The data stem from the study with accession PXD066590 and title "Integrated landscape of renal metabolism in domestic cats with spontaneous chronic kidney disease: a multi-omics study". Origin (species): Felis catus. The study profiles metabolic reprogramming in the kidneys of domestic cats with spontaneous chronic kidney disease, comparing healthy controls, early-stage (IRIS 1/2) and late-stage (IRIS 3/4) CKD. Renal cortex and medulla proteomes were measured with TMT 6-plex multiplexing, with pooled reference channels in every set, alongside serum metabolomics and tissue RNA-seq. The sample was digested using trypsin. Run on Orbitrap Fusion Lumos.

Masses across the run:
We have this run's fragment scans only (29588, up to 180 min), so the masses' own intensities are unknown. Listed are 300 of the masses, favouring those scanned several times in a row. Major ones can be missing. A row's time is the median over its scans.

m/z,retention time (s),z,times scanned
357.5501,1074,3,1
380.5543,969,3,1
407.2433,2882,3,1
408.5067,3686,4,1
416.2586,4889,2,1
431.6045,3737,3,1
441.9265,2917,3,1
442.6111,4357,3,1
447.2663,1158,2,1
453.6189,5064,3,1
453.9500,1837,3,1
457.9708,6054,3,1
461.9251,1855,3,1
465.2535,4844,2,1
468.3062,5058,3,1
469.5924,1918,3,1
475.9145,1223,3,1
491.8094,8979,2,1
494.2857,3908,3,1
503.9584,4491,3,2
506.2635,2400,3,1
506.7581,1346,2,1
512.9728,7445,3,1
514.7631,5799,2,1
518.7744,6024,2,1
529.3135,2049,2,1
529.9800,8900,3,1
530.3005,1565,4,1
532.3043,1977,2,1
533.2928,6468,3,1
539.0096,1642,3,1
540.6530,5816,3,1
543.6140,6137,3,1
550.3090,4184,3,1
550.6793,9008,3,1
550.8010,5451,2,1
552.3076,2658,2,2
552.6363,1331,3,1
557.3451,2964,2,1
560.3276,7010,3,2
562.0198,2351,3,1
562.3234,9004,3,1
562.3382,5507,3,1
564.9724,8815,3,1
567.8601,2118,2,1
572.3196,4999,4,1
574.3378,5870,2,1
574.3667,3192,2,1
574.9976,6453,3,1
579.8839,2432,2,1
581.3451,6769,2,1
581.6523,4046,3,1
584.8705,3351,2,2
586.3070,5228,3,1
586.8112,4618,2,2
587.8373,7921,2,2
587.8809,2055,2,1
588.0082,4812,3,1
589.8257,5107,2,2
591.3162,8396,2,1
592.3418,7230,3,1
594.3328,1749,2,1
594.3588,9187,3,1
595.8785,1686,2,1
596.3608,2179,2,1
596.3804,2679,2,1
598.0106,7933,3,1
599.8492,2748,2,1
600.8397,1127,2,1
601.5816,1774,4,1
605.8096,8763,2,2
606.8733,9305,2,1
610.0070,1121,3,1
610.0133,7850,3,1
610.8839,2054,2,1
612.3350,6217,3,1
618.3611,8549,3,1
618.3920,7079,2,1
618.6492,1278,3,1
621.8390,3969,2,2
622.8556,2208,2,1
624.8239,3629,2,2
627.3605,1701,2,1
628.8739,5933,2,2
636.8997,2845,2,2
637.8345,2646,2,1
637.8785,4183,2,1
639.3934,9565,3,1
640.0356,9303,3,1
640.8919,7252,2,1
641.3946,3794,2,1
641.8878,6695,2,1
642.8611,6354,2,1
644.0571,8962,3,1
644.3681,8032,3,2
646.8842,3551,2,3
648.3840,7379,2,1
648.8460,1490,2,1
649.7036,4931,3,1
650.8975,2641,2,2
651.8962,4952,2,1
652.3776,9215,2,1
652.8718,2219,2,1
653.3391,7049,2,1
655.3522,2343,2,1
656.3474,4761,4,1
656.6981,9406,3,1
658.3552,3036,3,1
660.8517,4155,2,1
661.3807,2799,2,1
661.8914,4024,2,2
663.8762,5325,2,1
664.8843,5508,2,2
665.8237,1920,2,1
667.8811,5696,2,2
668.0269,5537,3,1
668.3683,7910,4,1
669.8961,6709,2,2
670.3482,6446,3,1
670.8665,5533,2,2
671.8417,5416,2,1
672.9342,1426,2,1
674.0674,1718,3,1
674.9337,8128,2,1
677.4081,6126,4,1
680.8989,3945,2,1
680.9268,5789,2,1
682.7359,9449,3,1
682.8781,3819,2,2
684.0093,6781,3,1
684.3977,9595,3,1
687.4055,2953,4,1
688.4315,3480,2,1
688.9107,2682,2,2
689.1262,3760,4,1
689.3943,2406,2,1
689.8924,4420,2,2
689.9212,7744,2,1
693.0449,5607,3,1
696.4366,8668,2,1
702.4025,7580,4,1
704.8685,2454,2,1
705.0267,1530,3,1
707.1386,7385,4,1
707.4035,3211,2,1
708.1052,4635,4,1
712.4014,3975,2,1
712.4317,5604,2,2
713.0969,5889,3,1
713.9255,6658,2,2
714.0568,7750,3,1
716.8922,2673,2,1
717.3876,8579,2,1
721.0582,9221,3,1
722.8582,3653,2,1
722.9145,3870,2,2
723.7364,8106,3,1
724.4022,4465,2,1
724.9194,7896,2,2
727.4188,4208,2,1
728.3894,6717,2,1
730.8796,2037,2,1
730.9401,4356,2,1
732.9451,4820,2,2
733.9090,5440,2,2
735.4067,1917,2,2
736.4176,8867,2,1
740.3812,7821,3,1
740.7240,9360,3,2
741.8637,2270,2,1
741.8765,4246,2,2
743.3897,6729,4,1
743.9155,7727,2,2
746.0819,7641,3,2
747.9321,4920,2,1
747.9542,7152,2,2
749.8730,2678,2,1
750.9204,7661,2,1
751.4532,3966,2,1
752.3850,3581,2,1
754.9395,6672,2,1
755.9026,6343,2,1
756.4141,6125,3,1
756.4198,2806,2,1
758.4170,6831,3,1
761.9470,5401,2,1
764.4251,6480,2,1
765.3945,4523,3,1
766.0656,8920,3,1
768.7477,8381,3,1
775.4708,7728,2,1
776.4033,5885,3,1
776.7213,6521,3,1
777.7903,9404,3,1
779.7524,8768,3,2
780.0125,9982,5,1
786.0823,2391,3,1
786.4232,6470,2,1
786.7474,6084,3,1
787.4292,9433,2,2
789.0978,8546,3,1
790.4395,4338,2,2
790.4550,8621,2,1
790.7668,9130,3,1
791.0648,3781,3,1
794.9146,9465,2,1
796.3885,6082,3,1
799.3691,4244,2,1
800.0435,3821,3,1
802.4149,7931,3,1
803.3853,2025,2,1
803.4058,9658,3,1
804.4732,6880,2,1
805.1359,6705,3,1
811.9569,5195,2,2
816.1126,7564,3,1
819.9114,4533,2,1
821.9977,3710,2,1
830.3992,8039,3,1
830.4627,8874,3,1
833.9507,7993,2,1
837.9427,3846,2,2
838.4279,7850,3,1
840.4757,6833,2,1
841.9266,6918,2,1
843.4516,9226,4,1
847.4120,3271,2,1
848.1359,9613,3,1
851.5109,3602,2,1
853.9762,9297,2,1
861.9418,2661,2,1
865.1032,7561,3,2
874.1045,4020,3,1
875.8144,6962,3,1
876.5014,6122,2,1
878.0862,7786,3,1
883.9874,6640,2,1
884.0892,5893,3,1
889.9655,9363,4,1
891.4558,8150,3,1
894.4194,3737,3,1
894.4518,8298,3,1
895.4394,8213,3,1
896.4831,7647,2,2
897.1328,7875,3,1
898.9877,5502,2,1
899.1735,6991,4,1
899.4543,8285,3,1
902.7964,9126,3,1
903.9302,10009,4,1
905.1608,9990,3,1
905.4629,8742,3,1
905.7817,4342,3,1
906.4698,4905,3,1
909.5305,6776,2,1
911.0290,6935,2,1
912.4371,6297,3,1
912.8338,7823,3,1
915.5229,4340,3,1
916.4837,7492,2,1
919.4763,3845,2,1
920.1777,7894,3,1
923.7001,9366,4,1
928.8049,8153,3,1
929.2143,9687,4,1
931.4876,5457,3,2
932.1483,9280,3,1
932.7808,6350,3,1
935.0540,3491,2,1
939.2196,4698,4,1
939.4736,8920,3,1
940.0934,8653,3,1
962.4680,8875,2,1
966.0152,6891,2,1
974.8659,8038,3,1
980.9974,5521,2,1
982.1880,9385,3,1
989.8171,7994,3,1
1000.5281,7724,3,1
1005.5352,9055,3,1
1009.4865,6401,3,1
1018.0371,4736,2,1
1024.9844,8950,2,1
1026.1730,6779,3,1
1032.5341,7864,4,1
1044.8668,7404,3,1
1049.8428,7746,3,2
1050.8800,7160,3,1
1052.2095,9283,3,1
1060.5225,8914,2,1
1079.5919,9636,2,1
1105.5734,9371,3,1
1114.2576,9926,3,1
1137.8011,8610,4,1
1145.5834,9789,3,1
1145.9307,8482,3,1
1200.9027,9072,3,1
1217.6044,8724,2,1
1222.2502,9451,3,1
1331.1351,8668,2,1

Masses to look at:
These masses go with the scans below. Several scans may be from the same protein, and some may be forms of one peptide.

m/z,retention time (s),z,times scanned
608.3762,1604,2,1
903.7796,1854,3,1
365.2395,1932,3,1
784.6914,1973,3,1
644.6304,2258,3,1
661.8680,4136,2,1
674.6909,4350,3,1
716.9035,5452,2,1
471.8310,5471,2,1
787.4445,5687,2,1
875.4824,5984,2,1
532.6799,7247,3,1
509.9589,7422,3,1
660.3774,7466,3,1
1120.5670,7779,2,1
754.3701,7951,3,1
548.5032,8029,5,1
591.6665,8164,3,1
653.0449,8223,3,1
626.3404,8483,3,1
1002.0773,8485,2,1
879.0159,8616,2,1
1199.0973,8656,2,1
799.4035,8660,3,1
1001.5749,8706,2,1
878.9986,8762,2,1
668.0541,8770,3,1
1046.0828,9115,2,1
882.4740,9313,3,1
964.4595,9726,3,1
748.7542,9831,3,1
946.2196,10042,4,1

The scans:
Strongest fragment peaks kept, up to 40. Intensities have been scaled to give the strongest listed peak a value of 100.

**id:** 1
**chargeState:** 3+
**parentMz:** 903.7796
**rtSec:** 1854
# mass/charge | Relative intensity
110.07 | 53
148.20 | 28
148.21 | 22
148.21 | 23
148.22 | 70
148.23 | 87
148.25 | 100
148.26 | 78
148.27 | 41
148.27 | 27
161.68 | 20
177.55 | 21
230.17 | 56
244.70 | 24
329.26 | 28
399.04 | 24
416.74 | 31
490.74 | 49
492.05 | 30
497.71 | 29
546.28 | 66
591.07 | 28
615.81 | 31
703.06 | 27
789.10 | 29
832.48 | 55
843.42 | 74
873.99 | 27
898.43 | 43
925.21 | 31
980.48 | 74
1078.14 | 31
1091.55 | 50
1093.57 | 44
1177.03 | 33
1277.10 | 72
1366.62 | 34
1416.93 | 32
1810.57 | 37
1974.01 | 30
Candidate peptides:
  [TMT6plex]-LC[Carbamidomethyl]QPDHIHIC[Carbamidomethyl]DGSDGENRK[TMT6plex] [good]
Source protein: Phosphoenolpyruvate carboxykinase, cytosolic [GTP] (PCK1, A0ABI7WKA3)
Matched peaks: Imm-H (110.07) | tag ion (230.17) | y5++ (416.74) | b6++ (490.74) | y8++ (546.28) | b8++ (615.81) | y5+ (832.48) | b5+ (843.42) | b6+ (980.48) | y8+ (1091.55) | b7+ (1093.57) | y10+ (1366.62)

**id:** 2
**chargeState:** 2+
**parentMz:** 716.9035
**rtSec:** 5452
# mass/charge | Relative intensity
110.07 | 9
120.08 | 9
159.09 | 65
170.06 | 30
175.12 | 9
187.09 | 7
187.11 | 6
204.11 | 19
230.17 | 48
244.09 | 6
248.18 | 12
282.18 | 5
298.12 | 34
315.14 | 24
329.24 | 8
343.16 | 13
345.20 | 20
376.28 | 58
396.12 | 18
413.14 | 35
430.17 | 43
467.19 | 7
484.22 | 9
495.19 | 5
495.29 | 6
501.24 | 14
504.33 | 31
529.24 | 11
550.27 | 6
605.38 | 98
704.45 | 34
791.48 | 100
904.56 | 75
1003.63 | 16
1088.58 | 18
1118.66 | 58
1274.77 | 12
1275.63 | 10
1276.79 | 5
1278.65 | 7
Candidate peptides:
  WQDVLSVTQK[TMT6plex] [firm]
Source protein: Tetratricopeptide repeat protein 38 (TTC38, A0ABI8A2M0)
Matched peaks: Imm-W (159.09) | internal-SV (187.11) | tag ion (230.17) | internal-QD (244.09) | b2-NH3+ (298.12) | b2+ (315.14) | internal-QDV (343.16) | y1+ (376.28) | b3-NH3+ (413.14) | b3+ (430.17) | a4+ (501.24) | y2+ (504.33) | b4+ (529.24) | y3+ (605.38) | y4+ (704.45) | y5+ (791.48) | y6+ (904.56) | y7+ (1003.63) | y8+ (1118.66)

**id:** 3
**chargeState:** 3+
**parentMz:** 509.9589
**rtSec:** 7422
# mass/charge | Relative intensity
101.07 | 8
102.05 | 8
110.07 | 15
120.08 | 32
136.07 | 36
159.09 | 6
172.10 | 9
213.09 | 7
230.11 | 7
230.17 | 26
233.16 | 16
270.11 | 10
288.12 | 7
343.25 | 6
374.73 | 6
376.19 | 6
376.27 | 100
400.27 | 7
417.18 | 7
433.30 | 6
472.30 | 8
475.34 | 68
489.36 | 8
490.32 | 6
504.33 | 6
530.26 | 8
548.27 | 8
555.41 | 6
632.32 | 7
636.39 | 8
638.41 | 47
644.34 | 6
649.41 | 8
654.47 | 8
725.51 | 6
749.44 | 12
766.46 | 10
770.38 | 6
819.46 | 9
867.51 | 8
Candidate peptides:
  LFDATLTQYVK[TMT6plex] [firm]
Source protein: Tetratricopeptide repeat protein 38 (TTC38, A0ABI8A2M0)
Matched peaks: Imm-Q (101.07) | Imm-F (120.08) | Imm-Y (136.07) | internal-TQ (230.11) | tag ion (230.17) | a2+ (233.16) | internal-DAT-H2O (270.11) | internal-DAT (288.12) | b3+ (376.19) | y1+ (376.27) | y2+ (475.34) | b5-H2O+ (530.26) | b5+ (548.27) | y3+ (638.41) | y4-NH3+ (749.44) | y4+ (766.46) | y5+ (867.51)

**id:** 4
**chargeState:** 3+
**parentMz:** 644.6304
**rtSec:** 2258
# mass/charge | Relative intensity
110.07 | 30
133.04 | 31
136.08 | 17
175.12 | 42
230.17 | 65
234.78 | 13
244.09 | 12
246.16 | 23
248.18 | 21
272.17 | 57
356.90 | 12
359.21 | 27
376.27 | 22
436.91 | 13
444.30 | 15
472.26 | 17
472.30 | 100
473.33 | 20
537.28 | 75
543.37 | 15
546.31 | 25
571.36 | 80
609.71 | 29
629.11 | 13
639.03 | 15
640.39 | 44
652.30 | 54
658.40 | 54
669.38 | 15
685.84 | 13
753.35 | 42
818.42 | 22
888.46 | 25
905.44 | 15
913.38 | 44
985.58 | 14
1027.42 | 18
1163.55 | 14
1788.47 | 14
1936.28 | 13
Candidate peptides:
  [TMT6plex]-ELVSC[Carbamidomethyl]SNC[Carbamidomethyl]TDYQAR [firm]
Source protein: serine--tRNA ligase (SARS1, A0ABI7ZLF4)
Matched peaks: Imm-C(cam) (133.04) | Imm-Y (136.08) | y1+ (175.12) | tag ion (230.17) | y2+ (246.16) | b1+ (359.21) | a2+ (444.30) | b2+ (472.30) | y4+ (537.28) | a3+ (543.37) | b3+ (571.36) | b4-H2O+ (640.39) | y5+ (652.30) | b4+ (658.40) | y6+ (753.35) | b5+ (818.42) | y7+ (913.38) | y8+ (1027.42)

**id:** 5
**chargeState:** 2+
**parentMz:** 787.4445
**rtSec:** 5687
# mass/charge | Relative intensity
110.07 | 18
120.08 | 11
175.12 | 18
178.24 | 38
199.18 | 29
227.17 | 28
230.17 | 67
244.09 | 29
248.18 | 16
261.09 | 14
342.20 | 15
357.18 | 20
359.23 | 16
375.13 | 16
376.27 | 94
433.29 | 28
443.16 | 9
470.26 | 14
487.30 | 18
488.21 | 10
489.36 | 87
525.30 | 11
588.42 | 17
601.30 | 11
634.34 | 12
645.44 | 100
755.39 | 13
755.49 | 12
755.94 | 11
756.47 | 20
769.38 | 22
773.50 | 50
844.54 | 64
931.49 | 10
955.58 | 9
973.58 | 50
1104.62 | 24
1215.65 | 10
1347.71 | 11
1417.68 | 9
Candidate peptides:
  LLDQMEAQGVIK[TMT6plex] [firm]
Source protein: Phosphoenolpyruvate carboxykinase, cytosolic [GTP] (PCK1, A0ABI7WKA3)
Matched peaks: a2+ (199.18) | b2+ (227.17) | tag ion (230.17) | internal-DQ (244.09) | internal-ME (261.09) | b3+ (342.20) | internal-LDQ (357.18) | internal-DQM (375.13) | y1+ (376.27) | b4+ (470.26) | internal-LDQM (488.21) | y2+ (489.36) | y3+ (588.42) | b5+ (601.30) | y4+ (645.44) | y5-NH3+ (756.47) | y5+ (773.50) | y6+ (844.54) | y7-H2O+ (955.58) | y7+ (973.58) | y8+ (1104.62) | y9-NH3+ (1215.65) | y10+ (1347.71)

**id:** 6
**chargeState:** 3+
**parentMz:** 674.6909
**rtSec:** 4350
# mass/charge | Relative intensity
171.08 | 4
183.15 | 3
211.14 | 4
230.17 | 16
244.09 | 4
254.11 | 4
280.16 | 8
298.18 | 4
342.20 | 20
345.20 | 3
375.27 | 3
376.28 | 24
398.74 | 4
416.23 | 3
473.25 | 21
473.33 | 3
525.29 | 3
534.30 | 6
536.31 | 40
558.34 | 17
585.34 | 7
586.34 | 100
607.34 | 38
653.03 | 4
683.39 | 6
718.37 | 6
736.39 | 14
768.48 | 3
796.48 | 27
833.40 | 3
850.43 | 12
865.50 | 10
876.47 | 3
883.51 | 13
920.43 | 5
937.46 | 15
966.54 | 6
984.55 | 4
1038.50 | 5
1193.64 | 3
Candidate peptides:
  [TMT6plex]-DAGLPLSTTSNEAC[Carbamidomethyl]K[TMT6plex] [firm]
Source protein: Tetratricopeptide repeat protein 38 (TTC38, A0ABI8A2M0)
Matched peaks: internal-LP-CO (183.15) | internal-LP (211.14) | tag ion (230.17) | internal-NE (244.09) | internal-PLS-H2O (280.16) | internal-PLS (298.18) | b1+ (345.20) | y1+ (376.28) | b2+ (416.23) | b3+ (473.25) | y2+ (536.31) | a4+ (558.34) | b4+ (586.34) | y3+ (607.34) | b5+ (683.39) | y4-H2O+ (718.37) | y4+ (736.39) | a6+ (768.48) | b6+ (796.48) | y5-NH3+ (833.40) | y5+ (850.43) | b7-H2O+ (865.50) | b7+ (883.51) | y6-NH3+ (920.43) | y6+ (937.46) | b8-H2O+ (966.54) | b8+ (984.55) | y7+ (1038.50)

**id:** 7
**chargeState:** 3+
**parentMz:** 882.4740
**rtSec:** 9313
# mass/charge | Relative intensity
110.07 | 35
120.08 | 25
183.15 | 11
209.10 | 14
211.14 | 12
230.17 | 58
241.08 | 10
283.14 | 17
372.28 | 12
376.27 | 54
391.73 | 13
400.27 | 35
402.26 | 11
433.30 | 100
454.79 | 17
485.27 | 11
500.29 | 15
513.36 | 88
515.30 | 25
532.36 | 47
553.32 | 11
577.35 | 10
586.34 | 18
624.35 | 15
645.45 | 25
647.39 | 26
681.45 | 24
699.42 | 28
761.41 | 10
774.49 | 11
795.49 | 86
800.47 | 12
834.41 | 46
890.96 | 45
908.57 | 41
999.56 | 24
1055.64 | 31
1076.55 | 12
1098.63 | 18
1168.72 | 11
Candidate peptides:
  [TMT6plex]-GIIPANLFLQDDDDDELVGK[TMT6plex] [firm]
Source protein: Wolframin ER transmembrane glycoprotein (WFS1, A0ABI7Y786)
Matched peaks: Imm-F (120.08) | internal-IP-CO (183.15) | internal-IP (211.14) | tag ion (230.17) | internal-PAN (283.14) | a2+ (372.28) | y1+ (376.27) | b2+ (400.27) | y2+ (433.30) | b3+ (513.36) | y3+ (532.36) | y4+ (645.45) | b5+ (681.45) | y5+ (774.49) | b6+ (795.49) | b7+ (908.57) | b8+ (1055.64) | b9+ (1168.72)
Likely co-fragmented peptide: [TMT6plex]-VADALTQAVAHMDDLPTAM[Oxidation]SALSDLHAYK[TMT6plex]/4 at m/z 883.21, with b3+ (515.30) | b4+ (586.34) | b5+ (699.42) | b6+ (800.47) | b8+ (999.56) | b9+ (1098.63)

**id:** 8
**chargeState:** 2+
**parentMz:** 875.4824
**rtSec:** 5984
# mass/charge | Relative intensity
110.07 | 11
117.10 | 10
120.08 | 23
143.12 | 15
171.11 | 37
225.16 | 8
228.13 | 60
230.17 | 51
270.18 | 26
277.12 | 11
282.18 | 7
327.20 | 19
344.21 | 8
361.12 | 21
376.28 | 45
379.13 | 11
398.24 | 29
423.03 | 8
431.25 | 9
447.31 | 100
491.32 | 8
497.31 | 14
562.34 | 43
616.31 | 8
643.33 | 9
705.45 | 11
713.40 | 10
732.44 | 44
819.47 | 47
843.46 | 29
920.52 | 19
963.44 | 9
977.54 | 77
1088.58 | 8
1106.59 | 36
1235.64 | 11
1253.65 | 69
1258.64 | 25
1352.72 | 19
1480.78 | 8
Candidate peptides:
  AVVQVFEGTSGIDAK[TMT6plex] [firm]
Source protein: V-type proton ATPase subunit B, brain isoform (PGM1, A0ABI7ZMF7)
Matched peaks: Imm-F (120.08) | a2+ (143.12) | b2+ (171.11) | internal-VQ (228.13) | tag ion (230.17) | b3+ (270.18) | internal-FE (277.12) | internal-VVQ (327.20) | y1+ (376.28) | b4+ (398.24) | y2+ (447.31) | b5+ (497.31) | y3+ (562.34) | y5+ (732.44) | y6+ (819.47) | y7+ (920.52) | y8+ (977.54) | y9-H2O+ (1088.58) | y9+ (1106.59) | y10-H2O+ (1235.64) | y10+ (1253.65) | y11+ (1352.72) | y12+ (1480.78)

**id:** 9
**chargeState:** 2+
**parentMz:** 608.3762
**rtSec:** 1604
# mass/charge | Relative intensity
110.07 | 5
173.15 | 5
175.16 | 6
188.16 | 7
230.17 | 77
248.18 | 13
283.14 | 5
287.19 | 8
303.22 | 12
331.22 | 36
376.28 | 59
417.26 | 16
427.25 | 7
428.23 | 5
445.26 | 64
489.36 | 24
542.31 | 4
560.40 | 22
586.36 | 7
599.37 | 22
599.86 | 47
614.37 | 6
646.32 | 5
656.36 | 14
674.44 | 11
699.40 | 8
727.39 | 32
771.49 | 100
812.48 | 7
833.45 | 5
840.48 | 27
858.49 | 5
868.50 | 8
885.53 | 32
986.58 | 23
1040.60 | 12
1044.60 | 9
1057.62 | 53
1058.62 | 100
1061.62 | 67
Candidate peptides:
  [TMT6plex]-TNPNAIK[TMT6plex] [firm]
Source protein: Phosphoenolpyruvate carboxykinase, cytosolic [GTP] (PCK1, A0ABI7WKA3)
Matched peaks: tag ion (230.17) | internal-PNA (283.14) | a1+ (303.22) | b1+ (331.22) | y1+ (376.28) | a2+ (417.26) | b2-H2O+ (427.25) | b2-NH3+ (428.23) | b2+ (445.26) | y2+ (489.36) | b3+ (542.31) | y3+ (560.40) | prec-H2O++ (599.37) | prec-NH3++ (599.86) | b4+ (656.36) | y4+ (674.44) | a5+ (699.40) | b5+ (727.39) | y5+ (771.49) | a6+ (812.48) | b6+ (840.48) | y6-NH3+ (868.50) | y6+ (885.53)

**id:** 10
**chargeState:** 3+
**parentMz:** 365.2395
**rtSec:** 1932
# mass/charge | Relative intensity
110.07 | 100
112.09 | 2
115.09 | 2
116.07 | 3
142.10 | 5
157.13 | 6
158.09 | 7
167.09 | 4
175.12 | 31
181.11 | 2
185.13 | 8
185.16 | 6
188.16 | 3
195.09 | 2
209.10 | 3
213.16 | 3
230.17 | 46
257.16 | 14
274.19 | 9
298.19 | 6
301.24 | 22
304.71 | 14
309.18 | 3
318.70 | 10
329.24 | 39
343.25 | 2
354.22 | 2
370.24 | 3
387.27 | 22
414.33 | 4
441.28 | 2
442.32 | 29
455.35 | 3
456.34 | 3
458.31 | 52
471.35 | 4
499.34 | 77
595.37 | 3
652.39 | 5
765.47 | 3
Candidate peptides:
  [TMT6plex]-VLGHALVR [firm]
Source protein: Acyl-coenzyme A oxidase (ACOX3, A0ABI7Z2U2)
Matched peaks: Imm-H (110.07) | Imm-R-NH3 (112.09) | internal-AL-CO (157.13) | y1-NH3+ (158.09) | internal-GH-CO (167.09) | y1+ (175.12) | internal-HA-CO (181.11) | internal-AL (185.13) | internal-LV-CO (185.16) | internal-GH (195.09) | internal-HA (209.10) | internal-LV (213.16) | tag ion (230.17) | y2-NH3+ (257.16) | y2+ (274.19) | y5++ (298.19) | a1+ (301.24) | b4++ (318.70) | b1+ (329.24) | b5++ (354.22) | y3-NH3+ (370.24) | y3+ (387.27) | a2+ (414.33) | y4-NH3+ (441.28) | b2+ (442.32) | y4+ (458.31) | a3+ (471.35) | b3+ (499.34) | y5+ (595.37) | y6+ (652.39) | y7+ (765.47)

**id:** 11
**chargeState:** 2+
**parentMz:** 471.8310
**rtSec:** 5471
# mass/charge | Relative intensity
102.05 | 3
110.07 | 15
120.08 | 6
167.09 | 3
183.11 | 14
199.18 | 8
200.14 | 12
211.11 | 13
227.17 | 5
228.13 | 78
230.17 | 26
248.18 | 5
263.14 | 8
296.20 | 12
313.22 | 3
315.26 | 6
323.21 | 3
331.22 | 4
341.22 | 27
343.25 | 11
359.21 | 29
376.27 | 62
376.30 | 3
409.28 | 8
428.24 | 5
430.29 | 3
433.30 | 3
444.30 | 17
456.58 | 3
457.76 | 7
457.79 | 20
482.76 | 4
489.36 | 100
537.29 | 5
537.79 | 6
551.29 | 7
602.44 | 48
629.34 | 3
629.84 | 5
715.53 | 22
Candidate peptides: unassigned

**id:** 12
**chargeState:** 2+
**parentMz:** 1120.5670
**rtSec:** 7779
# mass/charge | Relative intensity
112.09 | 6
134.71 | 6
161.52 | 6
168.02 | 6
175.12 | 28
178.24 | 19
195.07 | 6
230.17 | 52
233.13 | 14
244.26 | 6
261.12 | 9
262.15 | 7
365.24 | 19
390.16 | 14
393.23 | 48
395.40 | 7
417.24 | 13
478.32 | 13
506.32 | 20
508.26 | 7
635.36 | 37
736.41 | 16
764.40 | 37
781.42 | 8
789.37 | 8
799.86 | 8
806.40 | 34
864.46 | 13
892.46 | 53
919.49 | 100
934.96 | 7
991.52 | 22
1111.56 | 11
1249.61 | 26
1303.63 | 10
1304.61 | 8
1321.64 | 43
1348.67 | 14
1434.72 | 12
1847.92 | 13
Candidate peptides:
  [TMT6plex]-YLEEQVNTDLPYEIER [firm]
Source protein: Phosphoenolpyruvate carboxykinase, cytosolic [GTP] (PCK1, A0ABI7WKA3)
Matched peaks: Imm-R-NH3 (112.09) | y1+ (175.12) | tag ion (230.17) | internal-PY-CO (233.13) | internal-PY (261.12) | a1+ (365.24) | internal-PYE (390.16) | b1+ (393.23) | y3+ (417.24) | a2+ (478.32) | b2+ (506.32) | b3+ (635.36) | a4+ (736.41) | b4+ (764.40) | y6-NH3+ (789.37) | y6+ (806.40) | b5+ (892.46) | y7+ (919.49) | b6+ (991.52) | prec-H2O++ (1111.56) | y10+ (1249.61) | b9-H2O+ (1303.63) | b9-NH3+ (1304.61) | b9+ (1321.64) | y11+ (1348.67) | b10+ (1434.72)

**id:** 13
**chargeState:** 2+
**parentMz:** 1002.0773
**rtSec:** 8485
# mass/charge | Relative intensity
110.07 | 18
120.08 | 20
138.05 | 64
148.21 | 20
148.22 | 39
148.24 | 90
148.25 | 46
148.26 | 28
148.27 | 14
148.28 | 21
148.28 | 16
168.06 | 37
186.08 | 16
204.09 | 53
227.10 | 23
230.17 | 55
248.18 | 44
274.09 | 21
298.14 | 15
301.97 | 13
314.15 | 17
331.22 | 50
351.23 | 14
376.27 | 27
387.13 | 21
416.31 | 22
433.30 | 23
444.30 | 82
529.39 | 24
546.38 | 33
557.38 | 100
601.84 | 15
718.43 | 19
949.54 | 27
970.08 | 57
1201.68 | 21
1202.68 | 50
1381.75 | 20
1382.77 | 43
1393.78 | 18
Candidate peptides:
  [TMT6plex]-TLLPM[Oxidation]PGVMVGDIGK[TMT6plex] via the M+1 peak [good]
Source protein: Acyl-coenzyme A oxidase (ACOX3, A0ABI7Z2U2)
Matched peaks: tag ion (230.17) | b1+ (331.22) | y1+ (376.27) | a2+ (416.31) | y2+ (433.30) | b2+ (444.30) | a3+ (529.39) | y3+ (546.38) | b3+ (557.38) | y5+ (718.43) | y10+ (1201.68) | y10+ iso1 (1202.68)

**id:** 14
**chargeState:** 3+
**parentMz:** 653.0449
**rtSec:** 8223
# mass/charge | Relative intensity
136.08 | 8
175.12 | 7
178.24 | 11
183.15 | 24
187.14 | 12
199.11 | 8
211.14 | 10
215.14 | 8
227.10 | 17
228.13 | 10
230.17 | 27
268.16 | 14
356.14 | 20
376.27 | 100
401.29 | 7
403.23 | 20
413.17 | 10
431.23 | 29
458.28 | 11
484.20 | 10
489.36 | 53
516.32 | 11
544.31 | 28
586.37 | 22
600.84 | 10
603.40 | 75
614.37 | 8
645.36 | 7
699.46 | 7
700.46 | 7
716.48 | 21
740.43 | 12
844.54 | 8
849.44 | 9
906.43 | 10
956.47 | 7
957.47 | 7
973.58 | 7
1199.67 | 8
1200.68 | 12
Candidate peptides:
  LTPIGYIPEEGALNLK[TMT6plex] [firm]
Source protein: Phosphoenolpyruvate carboxykinase, cytosolic [GTP] (PCK1, A0ABI7WKA3)
Matched peaks: Imm-Y (136.08) | internal-PI-CO (183.15) | a2+ (187.14) | internal-TP (199.11) | internal-PI (211.14) | b2+ (215.14) | internal-PE (227.10) | internal-LN (228.13) | tag ion (230.17) | internal-PIG (268.16) | internal-PEE (356.14) | y1+ (376.27) | internal-PEEG (413.17) | internal-PIGY (431.23) | internal-PEEGA (484.20) | y2+ (489.36) | internal-PIGYI (544.31) | y3-NH3+ (586.37) | y3+ (603.40) | b6+ (645.36) | y4-NH3+ (699.46) | y4+ (716.48) | b7-H2O+ (740.43) | y6+ (844.54) | y7+ (973.58) | y9+ (1199.67)

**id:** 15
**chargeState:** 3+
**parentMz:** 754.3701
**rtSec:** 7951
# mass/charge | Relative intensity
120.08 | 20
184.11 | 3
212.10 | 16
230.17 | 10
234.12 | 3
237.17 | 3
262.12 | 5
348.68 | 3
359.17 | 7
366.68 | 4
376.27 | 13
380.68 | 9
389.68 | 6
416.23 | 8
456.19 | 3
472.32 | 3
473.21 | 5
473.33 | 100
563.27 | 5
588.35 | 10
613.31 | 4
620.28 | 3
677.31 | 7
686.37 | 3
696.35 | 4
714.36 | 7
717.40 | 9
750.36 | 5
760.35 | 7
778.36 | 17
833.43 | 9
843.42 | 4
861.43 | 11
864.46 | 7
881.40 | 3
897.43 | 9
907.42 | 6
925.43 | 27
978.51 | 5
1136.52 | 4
Candidate peptides:
  [TMT6plex]-ADM[Oxidation]NTFPNFNFEDPK[TMT6plex] [firm]
Source protein: ATP synthase peripheral stalk subunit F6, mitochondrial (ATP5PF, A0ABI7YEX0)
Matched peaks: Imm-F (120.08) | internal-PN-CO (184.11) | internal-PN (212.10) | tag ion (230.17) | internal-NF-CO (234.12) | y2++ (237.17) | internal-NF (262.12) | internal-FPN (359.17) | y1+ (376.27) | b2+ (416.23) | internal-PNFN (473.21) | y2+ (473.33) | b3+ (563.27) | y3+ (588.35) | b4-CH4SO+ (613.31) | internal-PNFNF (620.28) | b4+ (677.31) | b5-CH4SO+ (714.36) | y4+ (717.40) | a5+ (750.36) | b5-H2O+ (760.35) | b5+ (778.36) | b6-CH4SO+ (861.43) | y5+ (864.46) | a6+ (897.43) | b6-H2O+ (907.42) | b6+ (925.43) | y6+ (978.51) | b8+ (1136.52)

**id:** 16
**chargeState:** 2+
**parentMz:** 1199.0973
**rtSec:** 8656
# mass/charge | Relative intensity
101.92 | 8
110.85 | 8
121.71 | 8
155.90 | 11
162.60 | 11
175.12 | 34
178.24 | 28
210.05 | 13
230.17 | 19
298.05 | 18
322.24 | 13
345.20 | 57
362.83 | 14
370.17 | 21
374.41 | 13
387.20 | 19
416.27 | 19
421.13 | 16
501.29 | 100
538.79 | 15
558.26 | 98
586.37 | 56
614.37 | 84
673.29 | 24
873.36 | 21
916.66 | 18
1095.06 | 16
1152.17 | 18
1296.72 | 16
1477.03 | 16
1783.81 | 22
Candidate peptides:
  [TMT6plex]-DVGLPLC[Carbamidomethyl]QALVEAEN[Deamidated]GNPDR [good]
Source protein: Tetratricopeptide repeat protein 38 (TTC38, A0ABI8A2M0)
Matched peaks: y1+ (175.12) | tag ion (230.17) | b1+ (345.20) | y3-NH3+ (370.17) | y3+ (387.20) | a2+ (416.27) | b3+ (501.29) | y5+ (558.26) | a4+ (586.37) | b4+ (614.37) | y6+ (673.29) | y8+ (873.36) | b10+ (1296.72) | y16+ (1783.81)

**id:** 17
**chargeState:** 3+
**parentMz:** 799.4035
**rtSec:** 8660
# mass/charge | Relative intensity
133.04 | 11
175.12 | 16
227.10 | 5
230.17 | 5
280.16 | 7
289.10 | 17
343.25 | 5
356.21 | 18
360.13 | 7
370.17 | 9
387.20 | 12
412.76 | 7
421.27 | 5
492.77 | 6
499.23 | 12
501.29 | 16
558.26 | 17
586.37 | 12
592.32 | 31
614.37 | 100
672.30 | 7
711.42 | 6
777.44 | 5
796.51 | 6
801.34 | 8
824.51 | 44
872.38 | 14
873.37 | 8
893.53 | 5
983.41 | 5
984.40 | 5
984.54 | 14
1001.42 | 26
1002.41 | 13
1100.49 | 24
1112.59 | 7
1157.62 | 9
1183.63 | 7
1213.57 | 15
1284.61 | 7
Relative to scan 16, this peptide measures about 0.99 Da lighter. The peaks in common include scan 16's b3+, b4+, y1+, y3+ and y5+. Shifted by that mass: that scan's y6+ to 672.30, y8+ to 872.38.
Candidate peptides:
  [TMT6plex]-DVGLPLC[Carbamidomethyl]QALVEAENGNPDR [firm]
Source protein: Tetratricopeptide repeat protein 38 (TTC38, A0ABI8A2M0)
Matched peaks: Imm-C(cam) (133.04) | y1+ (175.12) | tag ion (230.17) | internal-C[Carbamidomethyl]Q (289.10) | internal-C[Carbamidomethyl]QA (360.13) | y3-NH3+ (370.17) | y3+ (387.20) | internal-PLC[Carbamidomethyl]Q (499.23) | b3+ (501.29) | y5+ (558.26) | a4+ (586.37) | b4+ (614.37) | y6+ (672.30) | b5+ (711.42) | a6+ (796.51) | y7+ (801.34) | b6+ (824.51) | y8+ (872.38) | y9-H2O+ (983.41) | y9-NH3+ (984.40) | b7+ (984.54) | y9+ (1001.42) | y10+ (1100.49) | b8+ (1112.59) | b9+ (1183.63) | y11+ (1213.57) | y12+ (1284.61)

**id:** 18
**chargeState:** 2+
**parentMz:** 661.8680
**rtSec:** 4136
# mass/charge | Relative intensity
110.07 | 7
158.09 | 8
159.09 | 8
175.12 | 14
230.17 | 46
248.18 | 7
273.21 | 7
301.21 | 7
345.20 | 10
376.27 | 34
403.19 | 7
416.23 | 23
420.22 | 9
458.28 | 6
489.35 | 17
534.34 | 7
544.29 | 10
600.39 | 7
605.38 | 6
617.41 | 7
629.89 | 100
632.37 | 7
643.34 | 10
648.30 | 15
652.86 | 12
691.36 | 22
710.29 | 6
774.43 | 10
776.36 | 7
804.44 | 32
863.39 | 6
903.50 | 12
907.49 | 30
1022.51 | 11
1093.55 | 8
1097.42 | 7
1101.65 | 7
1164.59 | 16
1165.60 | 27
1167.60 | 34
Candidate peptides:
  [TMT6plex]-ADQFLVGTSR [firm]
Source protein: EMAP like 4 (EML4, A0ABI7Z535)
Matched peaks: y1-NH3+ (158.09) | y1+ (175.12) | tag ion (230.17) | a1+ (273.21) | b1+ (301.21) | y4-NH3+ (403.19) | b2+ (416.23) | y4+ (420.22) | b3+ (544.29) | y6+ (632.37) | prec-H2O++ (652.86) | b4+ (691.36) | b5+ (804.44) | b6+ (903.50) | y8+ (907.49) | y9+ (1022.51)

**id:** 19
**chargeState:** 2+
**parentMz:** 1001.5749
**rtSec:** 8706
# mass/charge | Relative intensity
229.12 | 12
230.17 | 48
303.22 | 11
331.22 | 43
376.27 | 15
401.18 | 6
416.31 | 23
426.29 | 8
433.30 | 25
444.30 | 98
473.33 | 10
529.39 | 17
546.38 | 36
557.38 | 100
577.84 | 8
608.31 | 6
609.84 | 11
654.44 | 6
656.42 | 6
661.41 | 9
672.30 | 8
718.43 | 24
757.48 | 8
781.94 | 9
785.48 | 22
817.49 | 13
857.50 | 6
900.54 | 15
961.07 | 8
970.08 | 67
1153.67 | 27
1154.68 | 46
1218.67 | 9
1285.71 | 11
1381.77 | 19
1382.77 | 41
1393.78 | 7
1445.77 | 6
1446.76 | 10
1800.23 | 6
Candidate peptides:
  [TMT6plex]-TLLPMPGVM[Oxidation]VGDIGK[TMT6plex] [firm]
Source protein: Acyl-coenzyme A oxidase (ACOX3, A0ABI7Z2U2)
Matched peaks: internal-DI (229.12) | tag ion (230.17) | a1+ (303.22) | b1+ (331.22) | y1+ (376.27) | internal-PGVM[Oxidation] (401.18) | a2+ (416.31) | b2-H2O+ (426.29) | y2+ (433.30) | b2+ (444.30) | a3+ (529.39) | y3+ (546.38) | b3+ (557.38) | b4+ (654.44) | y4+ (661.41) | y5+ (718.43) | a5+ (757.48) | b5+ (785.48) | y6+ (817.49) | y7-CH4SO+ (900.54) | y10-CH4SO+ (1153.67) | y12-CH4SO+ (1381.77) | y12+ (1445.77) | y12+ iso1 (1446.76)

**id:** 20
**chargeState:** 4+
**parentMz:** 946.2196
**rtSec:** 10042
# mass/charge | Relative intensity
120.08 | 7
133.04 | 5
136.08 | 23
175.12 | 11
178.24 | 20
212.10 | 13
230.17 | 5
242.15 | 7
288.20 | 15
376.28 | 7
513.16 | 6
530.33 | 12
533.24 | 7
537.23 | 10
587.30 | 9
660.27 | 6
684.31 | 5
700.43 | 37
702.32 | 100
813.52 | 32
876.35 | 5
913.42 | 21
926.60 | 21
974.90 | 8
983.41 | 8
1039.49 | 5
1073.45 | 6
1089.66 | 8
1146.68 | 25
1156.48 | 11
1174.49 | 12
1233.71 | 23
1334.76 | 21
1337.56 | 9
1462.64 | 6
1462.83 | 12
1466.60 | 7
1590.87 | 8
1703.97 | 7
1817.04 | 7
Candidate peptides:
  [TMT6plex]-NENDPNC[Carbamidomethyl]TYEGDNNVLLQQTSGYLLGLLELR [firm]
Source protein: Acyl-coenzyme A oxidase (ACOX3, A0ABI7Z2U2)
Matched peaks: Imm-C(cam) (133.04) | Imm-Y (136.08) | y1+ (175.12) | internal-PN (212.10) | tag ion (230.17) | internal-LQ (242.15) | y2+ (288.20) | y4+ (530.33) | b3+ (587.30) | b4-H2O+ (684.31) | y6+ (700.43) | b4+ (702.32) | y7+ (813.52) | b6+ (913.42) | y8+ (926.60) | b7+ (1073.45) | y9+ (1089.66) | y10+ (1146.68) | b8-H2O+ (1156.48) | b8+ (1174.49) | y11+ (1233.71) | y12+ (1334.76) | b9+ (1337.56) | y13+ (1462.83) | b10+ (1466.60) | y14+ (1590.87) | y15+ (1703.97) | y16+ (1817.04)

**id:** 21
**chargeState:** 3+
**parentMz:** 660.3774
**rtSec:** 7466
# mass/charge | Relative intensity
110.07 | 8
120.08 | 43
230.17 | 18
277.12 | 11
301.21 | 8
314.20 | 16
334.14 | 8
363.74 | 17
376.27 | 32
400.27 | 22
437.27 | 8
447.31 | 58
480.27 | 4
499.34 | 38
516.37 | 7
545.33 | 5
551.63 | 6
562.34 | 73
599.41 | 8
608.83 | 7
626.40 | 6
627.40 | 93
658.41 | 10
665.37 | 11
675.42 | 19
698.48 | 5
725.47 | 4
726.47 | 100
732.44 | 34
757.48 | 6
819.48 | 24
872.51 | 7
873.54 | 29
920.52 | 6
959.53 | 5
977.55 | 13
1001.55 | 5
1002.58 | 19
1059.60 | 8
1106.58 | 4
Compared with scan 8, the neutral mass is about 229.16 Da heavier. Recurring here: scan 8's y1+, y2+, y3+, y5+, y6+, y7+, y8+ and y9+. Shifted by that mass: scan 8's b2+ to 400.27, b3+ to 499.34, b4+ to 627.40, b5+ to 726.47.
Candidate peptides:
  [TMT6plex]-AVVQVFEGTSGIDAK[TMT6plex] [firm]
Source protein: V-type proton ATPase subunit B, brain isoform (PGM1, A0ABI7ZMF7)
Matched peaks: Imm-F (120.08) | tag ion (230.17) | internal-FE (277.12) | b1+ (301.21) | internal-FEG (334.14) | y1+ (376.27) | b2+ (400.27) | y2+ (447.31) | y8-H2O++ (480.27) | b3+ (499.34) | y3+ (562.34) | a4+ (599.41) | b4+ (627.40) | y4+ (675.42) | a5+ (698.48) | b5+ (726.47) | y5+ (732.44) | y6+ (819.48) | b6+ (873.54) | y7+ (920.52) | y8-H2O+ (959.53) | y8+ (977.55) | b7+ (1002.58) | b8+ (1059.60) | y9+ (1106.58)

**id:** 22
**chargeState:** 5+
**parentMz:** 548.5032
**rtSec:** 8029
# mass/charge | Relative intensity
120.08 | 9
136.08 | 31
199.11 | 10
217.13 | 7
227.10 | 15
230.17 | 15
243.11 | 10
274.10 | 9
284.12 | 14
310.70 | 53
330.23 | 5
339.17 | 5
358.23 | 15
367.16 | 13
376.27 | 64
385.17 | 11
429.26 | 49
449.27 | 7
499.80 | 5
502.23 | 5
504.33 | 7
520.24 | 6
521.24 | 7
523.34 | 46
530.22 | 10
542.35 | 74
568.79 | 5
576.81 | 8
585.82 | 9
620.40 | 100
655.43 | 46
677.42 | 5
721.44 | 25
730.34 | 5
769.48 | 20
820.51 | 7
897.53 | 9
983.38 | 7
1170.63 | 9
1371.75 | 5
Candidate peptides:
  [TMT6plex]-QALLNQTGDVTPEGTYVTPFK[TMT6plex] via the M+1 peak [firm]
Source protein: Acyl-coenzyme A oxidase (ACOX3, A0ABI7Z2U2)
Matched peaks: Imm-F (120.08) | Imm-Y (136.08) | internal-TP (199.11) | internal-PE (227.10) | tag ion (230.17) | internal-NQ (243.11) | internal-TGD (274.10) | internal-PEG (284.12) | y3++ (310.70) | a1+ (330.23) | b1+ (358.23) | y1+ (376.27) | internal-TPEG (385.17) | b2+ (429.26) | y2+ (523.34) | b3+ (542.35) | y3+ (620.40) | b4+ (655.43) | y4+ (721.44) | b5+ (769.48) | y5+ (820.51) | b6+ (897.53) | b9+ (1170.63)

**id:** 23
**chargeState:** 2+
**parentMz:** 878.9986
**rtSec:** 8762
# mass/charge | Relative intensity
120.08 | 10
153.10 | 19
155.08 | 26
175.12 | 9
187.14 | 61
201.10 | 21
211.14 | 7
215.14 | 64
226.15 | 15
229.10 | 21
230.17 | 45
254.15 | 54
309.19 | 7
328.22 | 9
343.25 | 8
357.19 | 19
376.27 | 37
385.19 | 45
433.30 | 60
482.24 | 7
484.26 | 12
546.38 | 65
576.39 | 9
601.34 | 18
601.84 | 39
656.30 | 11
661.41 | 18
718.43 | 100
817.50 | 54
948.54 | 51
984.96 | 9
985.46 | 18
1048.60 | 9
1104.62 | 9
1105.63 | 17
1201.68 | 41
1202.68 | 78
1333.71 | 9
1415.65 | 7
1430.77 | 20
Against scan 19, the neutral mass is about 245.15 Da lighter. Shared peaks include scan 19's y1+, y2+, y3+, y4+, y5+ and y6+.
Candidate peptides:
  TLLPMPGVMVGDIGK[TMT6plex] [firm]
Source protein: Acyl-coenzyme A oxidase (ACOX3, A0ABI7Z2U2)
Matched peaks: internal-PG (155.08) | a2+ (187.14) | internal-PM-CO (201.10) | internal-LP (211.14) | b2+ (215.14) | internal-PM (229.10) | tag ion (230.17) | internal-PGV (254.15) | b3+ (328.22) | y1+ (376.27) | internal-MPGV (385.19) | y2+ (433.30) | internal-PMPGV (482.24) | internal-PGVMV (484.26) | y3+ (546.38) | y10++ (601.34) | y4+ (661.41) | y5+ (718.43) | y6+ (817.50) | y7+ (948.54) | y9+ (1104.62) | y10+ (1201.68)

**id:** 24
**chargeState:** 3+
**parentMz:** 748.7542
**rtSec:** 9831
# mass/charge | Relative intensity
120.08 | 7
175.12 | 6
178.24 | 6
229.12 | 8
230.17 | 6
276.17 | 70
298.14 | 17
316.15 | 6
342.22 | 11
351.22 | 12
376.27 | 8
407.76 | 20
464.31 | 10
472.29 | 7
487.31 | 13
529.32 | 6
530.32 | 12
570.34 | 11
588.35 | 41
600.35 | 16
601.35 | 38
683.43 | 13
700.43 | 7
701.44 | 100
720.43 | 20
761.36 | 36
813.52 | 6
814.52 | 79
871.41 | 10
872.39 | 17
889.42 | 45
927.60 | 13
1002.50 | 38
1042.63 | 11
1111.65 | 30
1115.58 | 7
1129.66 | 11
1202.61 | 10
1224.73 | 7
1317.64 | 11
Candidate peptides:
  [TMT6plex]-SVATLILDSLIQC[Carbamidomethyl]PIDTR [firm]
Source protein: Actin related protein 10 (ACTR10, A0ABI7XXD6)
Matched peaks: y1+ (175.12) | internal-LD (229.12) | tag ion (230.17) | y2+ (276.17) | internal-LDS-H2O (298.14) | internal-LDS (316.15) | b3+ (487.31) | b4-H2O+ (570.34) | b4+ (588.35) | b5-H2O+ (683.43) | b5+ (701.44) | y6+ (761.36) | b6+ (814.52) | y7-H2O+ (871.41) | y7-NH3+ (872.39) | y7+ (889.42) | b7+ (927.60) | y8+ (1002.50) | b8+ (1042.63) | b9-H2O+ (1111.65) | y9+ (1115.58) | b9+ (1129.66) | y10+ (1202.61) | b10-H2O+ (1224.73) | y11+ (1317.64)

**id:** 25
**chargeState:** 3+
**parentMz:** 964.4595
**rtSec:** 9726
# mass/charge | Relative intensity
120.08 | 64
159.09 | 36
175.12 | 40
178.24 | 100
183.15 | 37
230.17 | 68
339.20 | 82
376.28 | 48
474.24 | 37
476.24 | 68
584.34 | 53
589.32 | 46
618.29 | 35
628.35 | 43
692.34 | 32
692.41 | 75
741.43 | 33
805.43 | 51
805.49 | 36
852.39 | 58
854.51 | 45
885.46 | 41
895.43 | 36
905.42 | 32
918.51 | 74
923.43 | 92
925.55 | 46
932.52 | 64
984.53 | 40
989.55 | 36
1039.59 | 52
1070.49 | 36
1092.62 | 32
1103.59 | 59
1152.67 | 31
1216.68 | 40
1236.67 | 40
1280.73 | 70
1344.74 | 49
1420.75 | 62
Candidate peptides:
  [TMT6plex]-EDGSFSAFGNDDPSGSTWLSAFVLR [good]
Source protein: CD109 molecule (CD109, A0ABI7YNB8)
Matched peaks: Imm-F (120.08) | Imm-W (159.09) | y1+ (175.12) | tag ion (230.17) | b2+ (474.24) | b4+ (618.29) | y6+ (692.41) | y7+ (805.49) | b6+ (852.39) | b7-H2O+ (905.42) | b7+ (923.43) | b8+ (1070.49) | y9+ (1092.62) | y11+ (1236.67) | y13+ (1420.75)

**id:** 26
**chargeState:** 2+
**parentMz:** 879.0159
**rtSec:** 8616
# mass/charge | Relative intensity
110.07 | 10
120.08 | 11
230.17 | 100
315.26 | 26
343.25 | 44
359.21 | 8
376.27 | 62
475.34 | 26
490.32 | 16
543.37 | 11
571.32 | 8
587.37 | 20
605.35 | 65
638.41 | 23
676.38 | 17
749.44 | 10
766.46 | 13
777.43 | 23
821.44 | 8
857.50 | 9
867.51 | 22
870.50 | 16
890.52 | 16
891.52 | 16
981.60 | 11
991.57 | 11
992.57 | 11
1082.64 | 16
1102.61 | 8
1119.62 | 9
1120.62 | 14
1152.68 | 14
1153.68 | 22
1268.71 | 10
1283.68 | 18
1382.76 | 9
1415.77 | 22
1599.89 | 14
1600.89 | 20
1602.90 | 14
Against scan 3, this peptide measures about 229.16 Da heavier. Recurring here: that scan's y1+, y2+, y3+, y4+ and y5+. Shifted by that mass: scan 3's b3+ to 605.35, b5+ to 777.43.
Candidate peptides:
  [TMT6plex]-LFDATLTQYVK[TMT6plex] [firm]
Source protein: Tetratricopeptide repeat protein 38 (TTC38, A0ABI8A2M0)
Matched peaks: Imm-F (120.08) | tag ion (230.17) | a1+ (315.26) | b1+ (343.25) | y1+ (376.27) | y2+ (475.34) | b2+ (490.32) | b3+ (605.35) | y3+ (638.41) | b4+ (676.38) | y4-NH3+ (749.44) | y4+ (766.46) | b5+ (777.43) | y5+ (867.51) | prec-NH3++ (870.50) | b6+ (890.52) | b6+ iso1 (891.52) | b7+ (991.57) | b7+ iso1 (992.57) | b8+ (1119.62) | y8+ (1152.68)

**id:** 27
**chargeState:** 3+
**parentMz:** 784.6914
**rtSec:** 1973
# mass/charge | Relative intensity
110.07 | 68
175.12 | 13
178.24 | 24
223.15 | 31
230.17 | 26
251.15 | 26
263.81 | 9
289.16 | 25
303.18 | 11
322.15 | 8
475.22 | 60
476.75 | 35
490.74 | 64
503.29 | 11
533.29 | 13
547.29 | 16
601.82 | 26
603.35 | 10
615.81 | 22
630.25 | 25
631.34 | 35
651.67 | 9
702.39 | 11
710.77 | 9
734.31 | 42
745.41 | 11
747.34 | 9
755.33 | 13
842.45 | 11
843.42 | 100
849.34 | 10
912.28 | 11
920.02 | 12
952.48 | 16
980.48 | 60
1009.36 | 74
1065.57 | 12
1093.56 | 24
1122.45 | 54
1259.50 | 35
Against scan 1, the neutral mass is about 357.26 Da lighter. The peaks in common include that scan's b5+, b6+, b6++, b7+ and b8++. Shifted by that mass: that scan's y5+ to 475.22 (y4+ here), y8+ to 734.31 (y7+ here), y10+ to 1009.36 (y9+ here).
Candidate peptides:
  [TMT6plex]-LC[Carbamidomethyl]QPDHIHIC[Carbamidomethyl]DGSDGENR [firm]
Source protein: Phosphoenolpyruvate carboxykinase, cytosolic [GTP] (PCK1, A0ABI7WKA3)
Matched peaks: Imm-H (110.07) | y1+ (175.12) | internal-HI-CO (223.15) | tag ion (230.17) | internal-HI (251.15) | y2+ (289.16) | y4+ (475.22) | b6++ (490.74) | b2+ (503.29) | b7++ (547.29) | a3+ (603.35) | b8++ (615.81) | y11++ (630.25) | b3+ (631.34) | y7+ (734.31) | y13++ (755.33) | b5+ (843.42) | y8+ (849.34) | a6+ (952.48) | b6+ (980.48) | y9+ (1009.36) | a7+ (1065.57) | b7+ (1093.56) | y10+ (1122.45) | y11+ (1259.50)

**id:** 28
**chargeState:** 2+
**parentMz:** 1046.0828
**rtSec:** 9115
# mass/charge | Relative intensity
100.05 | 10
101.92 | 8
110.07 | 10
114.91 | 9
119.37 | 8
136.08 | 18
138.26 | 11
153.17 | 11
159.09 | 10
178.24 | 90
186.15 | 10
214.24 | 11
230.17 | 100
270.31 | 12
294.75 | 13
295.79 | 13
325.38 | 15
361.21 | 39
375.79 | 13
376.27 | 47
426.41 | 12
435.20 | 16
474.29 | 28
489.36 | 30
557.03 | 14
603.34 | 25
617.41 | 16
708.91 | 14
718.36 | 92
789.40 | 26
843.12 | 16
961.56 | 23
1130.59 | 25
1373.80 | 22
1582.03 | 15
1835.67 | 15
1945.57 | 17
Candidate peptides:
  [TMT6plex]-MIEN[Deamidated]AILDLC[Carbamidomethyl]AQLK[TMT6plex] [firm]
Source protein: Acyl-coenzyme A oxidase (ACOX3, A0ABI7Z2U2)
Matched peaks: tag ion (230.17) | b1+ (361.21) | y1+ (376.27) | b2+ (474.29) | y2+ (489.36) | b3+ (603.34) | y3+ (617.41) | b4+ (718.36) | b5+ (789.40) | y6+ (961.56) | b8+ (1130.59) | y10+ (1373.80)

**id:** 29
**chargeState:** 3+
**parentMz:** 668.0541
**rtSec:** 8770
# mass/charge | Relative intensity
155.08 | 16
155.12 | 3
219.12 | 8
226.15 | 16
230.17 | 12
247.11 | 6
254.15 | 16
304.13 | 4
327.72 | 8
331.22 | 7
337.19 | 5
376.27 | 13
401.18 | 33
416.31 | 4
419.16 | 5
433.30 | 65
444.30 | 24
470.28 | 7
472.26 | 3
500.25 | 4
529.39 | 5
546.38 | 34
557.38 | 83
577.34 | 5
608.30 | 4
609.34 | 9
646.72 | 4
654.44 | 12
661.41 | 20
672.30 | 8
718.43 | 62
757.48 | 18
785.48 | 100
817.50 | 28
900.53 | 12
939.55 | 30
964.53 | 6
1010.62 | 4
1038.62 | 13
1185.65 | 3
The same neutral mass as scan 19, in a different charge state. Recurring here: scan 19's b4+, b5+, y1+, y2+, y3+, y4+, y5+ and y6+.
Candidate peptides:
  [TMT6plex]-TLLPMPGVM[Oxidation]VGDIGK[TMT6plex] [firm]
Source protein: Acyl-coenzyme A oxidase (ACOX3, A0ABI7Z2U2)
Matched peaks: internal-PG (155.08) | internal-VM[Oxidation]-CO (219.12) | tag ion (230.17) | internal-VM[Oxidation] (247.11) | internal-PGV (254.15) | internal-GVM[Oxidation] (304.13) | b1+ (331.22) | y1+ (376.27) | internal-PGVM[Oxidation] (401.18) | a2+ (416.31) | internal-M[Oxidation]VGD (419.16) | y2+ (433.30) | b2+ (444.30) | internal-PGVM[Oxidation]V (500.25) | a3+ (529.39) | y3+ (546.38) | b3+ (557.38) | y10-CH4SO++ (577.34) | y10++ (609.34) | prec-CH4SO+++ (646.72) | b4+ (654.44) | y4+ (661.41) | y5+ (718.43) | a5+ (757.48) | b5+ (785.48) | y6+ (817.50) | y7-CH4SO+ (900.53) | b7+ (939.55) | y7+ (964.53) | a8+ (1010.62) | b8+ (1038.62) | b9+ (1185.65)

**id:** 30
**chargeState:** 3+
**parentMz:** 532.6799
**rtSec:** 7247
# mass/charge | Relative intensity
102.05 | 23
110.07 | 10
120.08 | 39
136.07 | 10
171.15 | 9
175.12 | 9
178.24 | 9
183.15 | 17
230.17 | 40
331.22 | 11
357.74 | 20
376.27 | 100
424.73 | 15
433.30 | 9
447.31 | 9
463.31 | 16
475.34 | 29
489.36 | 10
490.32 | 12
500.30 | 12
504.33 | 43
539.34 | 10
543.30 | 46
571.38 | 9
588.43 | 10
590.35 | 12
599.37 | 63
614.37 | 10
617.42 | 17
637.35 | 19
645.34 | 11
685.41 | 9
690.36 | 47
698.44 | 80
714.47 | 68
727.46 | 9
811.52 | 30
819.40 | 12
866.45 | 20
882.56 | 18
Candidate peptides:
  [TMT6plex]-NVGVVLAPLQK[TMT6plex] [firm]
Source protein: Nicotinamide-nucleotide adenylyltransferase (NMNAT1, A0ABI8A6P3)
Matched peaks: tag ion (230.17) | y4++ (357.74) | y1+ (376.27) | b3+ (500.30) | y2+ (504.33) | a4+ (571.38) | b4+ (599.37) | y3+ (617.42) | b5+ (698.44) | y4+ (714.47) | b6+ (811.52) | b7+ (882.56)

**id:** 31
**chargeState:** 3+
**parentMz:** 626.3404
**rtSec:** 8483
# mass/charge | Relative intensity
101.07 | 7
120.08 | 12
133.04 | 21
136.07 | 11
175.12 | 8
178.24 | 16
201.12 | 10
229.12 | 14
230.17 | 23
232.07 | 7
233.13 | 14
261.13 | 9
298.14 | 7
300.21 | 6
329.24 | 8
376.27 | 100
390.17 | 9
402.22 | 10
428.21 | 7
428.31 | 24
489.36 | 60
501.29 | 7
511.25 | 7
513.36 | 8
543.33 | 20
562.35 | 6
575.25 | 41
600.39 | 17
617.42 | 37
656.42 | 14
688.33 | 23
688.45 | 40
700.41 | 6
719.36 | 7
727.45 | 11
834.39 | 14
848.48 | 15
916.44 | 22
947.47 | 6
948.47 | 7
Compared with scan 28, this peptide measures about 214.15 Da lighter. Shared peaks include scan 28's y1+, y2+ and y3+. Shifted by that mass: that scan's b5+ to 575.25, b8+ to 916.44.
Candidate peptides:
  M[Oxidation]IENAILDLC[Carbamidomethyl]AQLK[TMT6plex] [firm]
Source protein: Acyl-coenzyme A oxidase (ACOX3, A0ABI7Z2U2)
Matched peaks: Imm-Q (101.07) | Imm-C(cam) (133.04) | internal-LD-CO (201.12) | internal-LD (229.12) | tag ion (230.17) | internal-C[Carbamidomethyl]A (232.07) | a2+ (233.13) | b2+ (261.13) | y1+ (376.27) | b3+ (390.17) | internal-IENA (428.21) | y2+ (489.36) | b5-CH4SO+ (511.25) | b5+ (575.25) | y3-NH3+ (600.39) | y3+ (617.42) | b6+ (688.33) | y4+ (688.45) | y5+ (848.48) | b8+ (916.44)

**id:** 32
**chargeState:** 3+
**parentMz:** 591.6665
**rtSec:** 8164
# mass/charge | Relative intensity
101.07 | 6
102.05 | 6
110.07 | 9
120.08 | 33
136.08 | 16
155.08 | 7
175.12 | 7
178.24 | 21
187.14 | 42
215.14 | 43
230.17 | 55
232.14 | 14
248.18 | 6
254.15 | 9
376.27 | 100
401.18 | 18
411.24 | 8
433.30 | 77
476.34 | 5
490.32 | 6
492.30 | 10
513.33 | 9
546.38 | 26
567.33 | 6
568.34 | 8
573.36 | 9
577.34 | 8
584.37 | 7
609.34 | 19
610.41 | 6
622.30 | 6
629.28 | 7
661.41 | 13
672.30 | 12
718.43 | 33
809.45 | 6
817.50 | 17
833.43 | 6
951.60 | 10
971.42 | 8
Compared with scan 19, the neutral mass is about 229.16 Da lighter. Shared peaks include scan 19's y1+, y2+, y3+, y4+, y5+ and y6+. Moved by the same mass: that scan's b2+ to 215.14.
Candidate peptides:
  TLLPMPGVM[Oxidation]VGDIGK[TMT6plex] [good]
  TLLPMP[Oxidation]GVMVGDIGK[TMT6plex] [speculative]
Source protein: Acyl-coenzyme A oxidase (ACOX3, A0ABI7Z2U2)
Matched peaks (best match): internal-PG (155.08) | a2+ (187.14) | b2+ (215.14) | tag ion (230.17) | internal-PGV (254.15) | y1+ (376.27) | internal-PGVM[Oxidation] (401.18) | y2+ (433.30) | y3+ (546.38) | y10-CH4SO++ (577.34) | y10++ (609.34) | internal-PMPGVM[Oxidation] (629.28) | y4+ (661.41) | y5+ (718.43) | b8+ (809.45) | y6+ (817.50)

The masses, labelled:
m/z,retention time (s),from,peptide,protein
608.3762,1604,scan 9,[TMT6plex]-TNPNAIK[TMT6plex],PCK1
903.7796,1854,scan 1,[TMT6plex]-LC[Carbamidomethyl]QPDHIHIC[Carbamidomethyl]DGSDGENRK[TMT6plex],PCK1
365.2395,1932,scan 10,[TMT6plex]-VLGHALVR,ACOX3
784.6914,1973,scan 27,[TMT6plex]-LC[Carbamidomethyl]QPDHIHIC[Carbamidomethyl]DGSDGENR,PCK1
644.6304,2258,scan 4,[TMT6plex]-ELVSC[Carbamidomethyl]SNC[Carbamidomethyl]TDYQAR,SARS1
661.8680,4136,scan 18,[TMT6plex]-ADQFLVGTSR,EML4
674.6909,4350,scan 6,[TMT6plex]-DAGLPLSTTSNEAC[Carbamidomethyl]K[TMT6plex],TTC38
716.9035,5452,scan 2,WQDVLSVTQK[TMT6plex],TTC38
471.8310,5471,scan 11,unlabelled,-
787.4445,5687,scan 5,LLDQMEAQGVIK[TMT6plex],PCK1
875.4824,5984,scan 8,AVVQVFEGTSGIDAK[TMT6plex],PGM1
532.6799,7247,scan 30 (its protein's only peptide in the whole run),[TMT6plex]-NVGVVLAPLQK[TMT6plex],NMNAT1 (rests on one peptide)
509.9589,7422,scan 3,LFDATLTQYVK[TMT6plex],TTC38
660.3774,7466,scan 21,[TMT6plex]-AVVQVFEGTSGIDAK[TMT6plex],PGM1
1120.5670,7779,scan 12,[TMT6plex]-YLEEQVNTDLPYEIER,PCK1
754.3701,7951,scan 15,[TMT6plex]-ADM[Oxidation]NTFPNFNFEDPK[TMT6plex],ATP5PF
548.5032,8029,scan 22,[TMT6plex]-QALLNQTGDVTPEGTYVTPFK[TMT6plex] via the M+1 peak,ACOX3
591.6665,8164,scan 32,TLLPMPGVM[Oxidation]VGDIGK[TMT6plex] (site uncertain),ACOX3
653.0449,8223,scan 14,LTPIGYIPEEGALNLK[TMT6plex],PCK1
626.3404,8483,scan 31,M[Oxidation]IENAILDLC[Carbamidomethyl]AQLK[TMT6plex],ACOX3
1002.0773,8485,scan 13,[TMT6plex]-TLLPM[Oxidation]PGVMVGDIGK[TMT6plex] via the M+1 peak,ACOX3
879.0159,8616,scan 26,[TMT6plex]-LFDATLTQYVK[TMT6plex],TTC38
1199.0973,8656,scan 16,[TMT6plex]-DVGLPLC[Carbamidomethyl]QALVEAEN[Deamidated]GNPDR,TTC38
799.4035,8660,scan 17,[TMT6plex]-DVGLPLC[Carbamidomethyl]QALVEAENGNPDR,TTC38
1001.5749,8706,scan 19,[TMT6plex]-TLLPMPGVM[Oxidation]VGDIGK[TMT6plex],ACOX3
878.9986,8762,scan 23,TLLPMPGVMVGDIGK[TMT6plex],ACOX3
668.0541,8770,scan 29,[TMT6plex]-TLLPMPGVM[Oxidation]VGDIGK[TMT6plex],ACOX3
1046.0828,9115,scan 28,[TMT6plex]-MIEN[Deamidated]AILDLC[Carbamidomethyl]AQLK[TMT6plex],ACOX3
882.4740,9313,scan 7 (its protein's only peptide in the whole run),[TMT6plex]-GIIPANLFLQDDDDDELVGK[TMT6plex],WFS1 (rests on one peptide)
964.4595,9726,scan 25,[TMT6plex]-EDGSFSAFGNDDPSGSTWLSAFVLR,CD109
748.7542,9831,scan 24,[TMT6plex]-SVATLILDSLIQC[Carbamidomethyl]PIDTR,ACTR10
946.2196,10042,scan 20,[TMT6plex]-NENDPNC[Carbamidomethyl]TYEGDNNVLLQQTSGYLLGLLELR,ACOX3

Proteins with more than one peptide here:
- Scans 1, 5, 9, 12, 14 and 27: 6 peptides of Phosphoenolpyruvate carboxykinase, cytosolic [GTP] (PCK1, A0ABI7WKA3). These scans cover residues 37-67, 343-349, 552-567 and 595-610 of its 622 residues.
- Scans 2, 3, 6, 16, 17 and 26: 4 peptides of Tetratricopeptide repeat protein 38 (TTC38, A0ABI8A2M0). These scans cover residues 15-40, 273-282 and 334-353 of its 429 residues.
- Scans 10, 13, 19, 20, 22, 23, 28, 29, 31 and 32: 5 peptides of Acyl-coenzyme A oxidase (ACOX3, A0ABI7Z2U2). These scans cover residues 85-92, 235-249, 271-291, 442-472 and 621-634 of its 700 residues.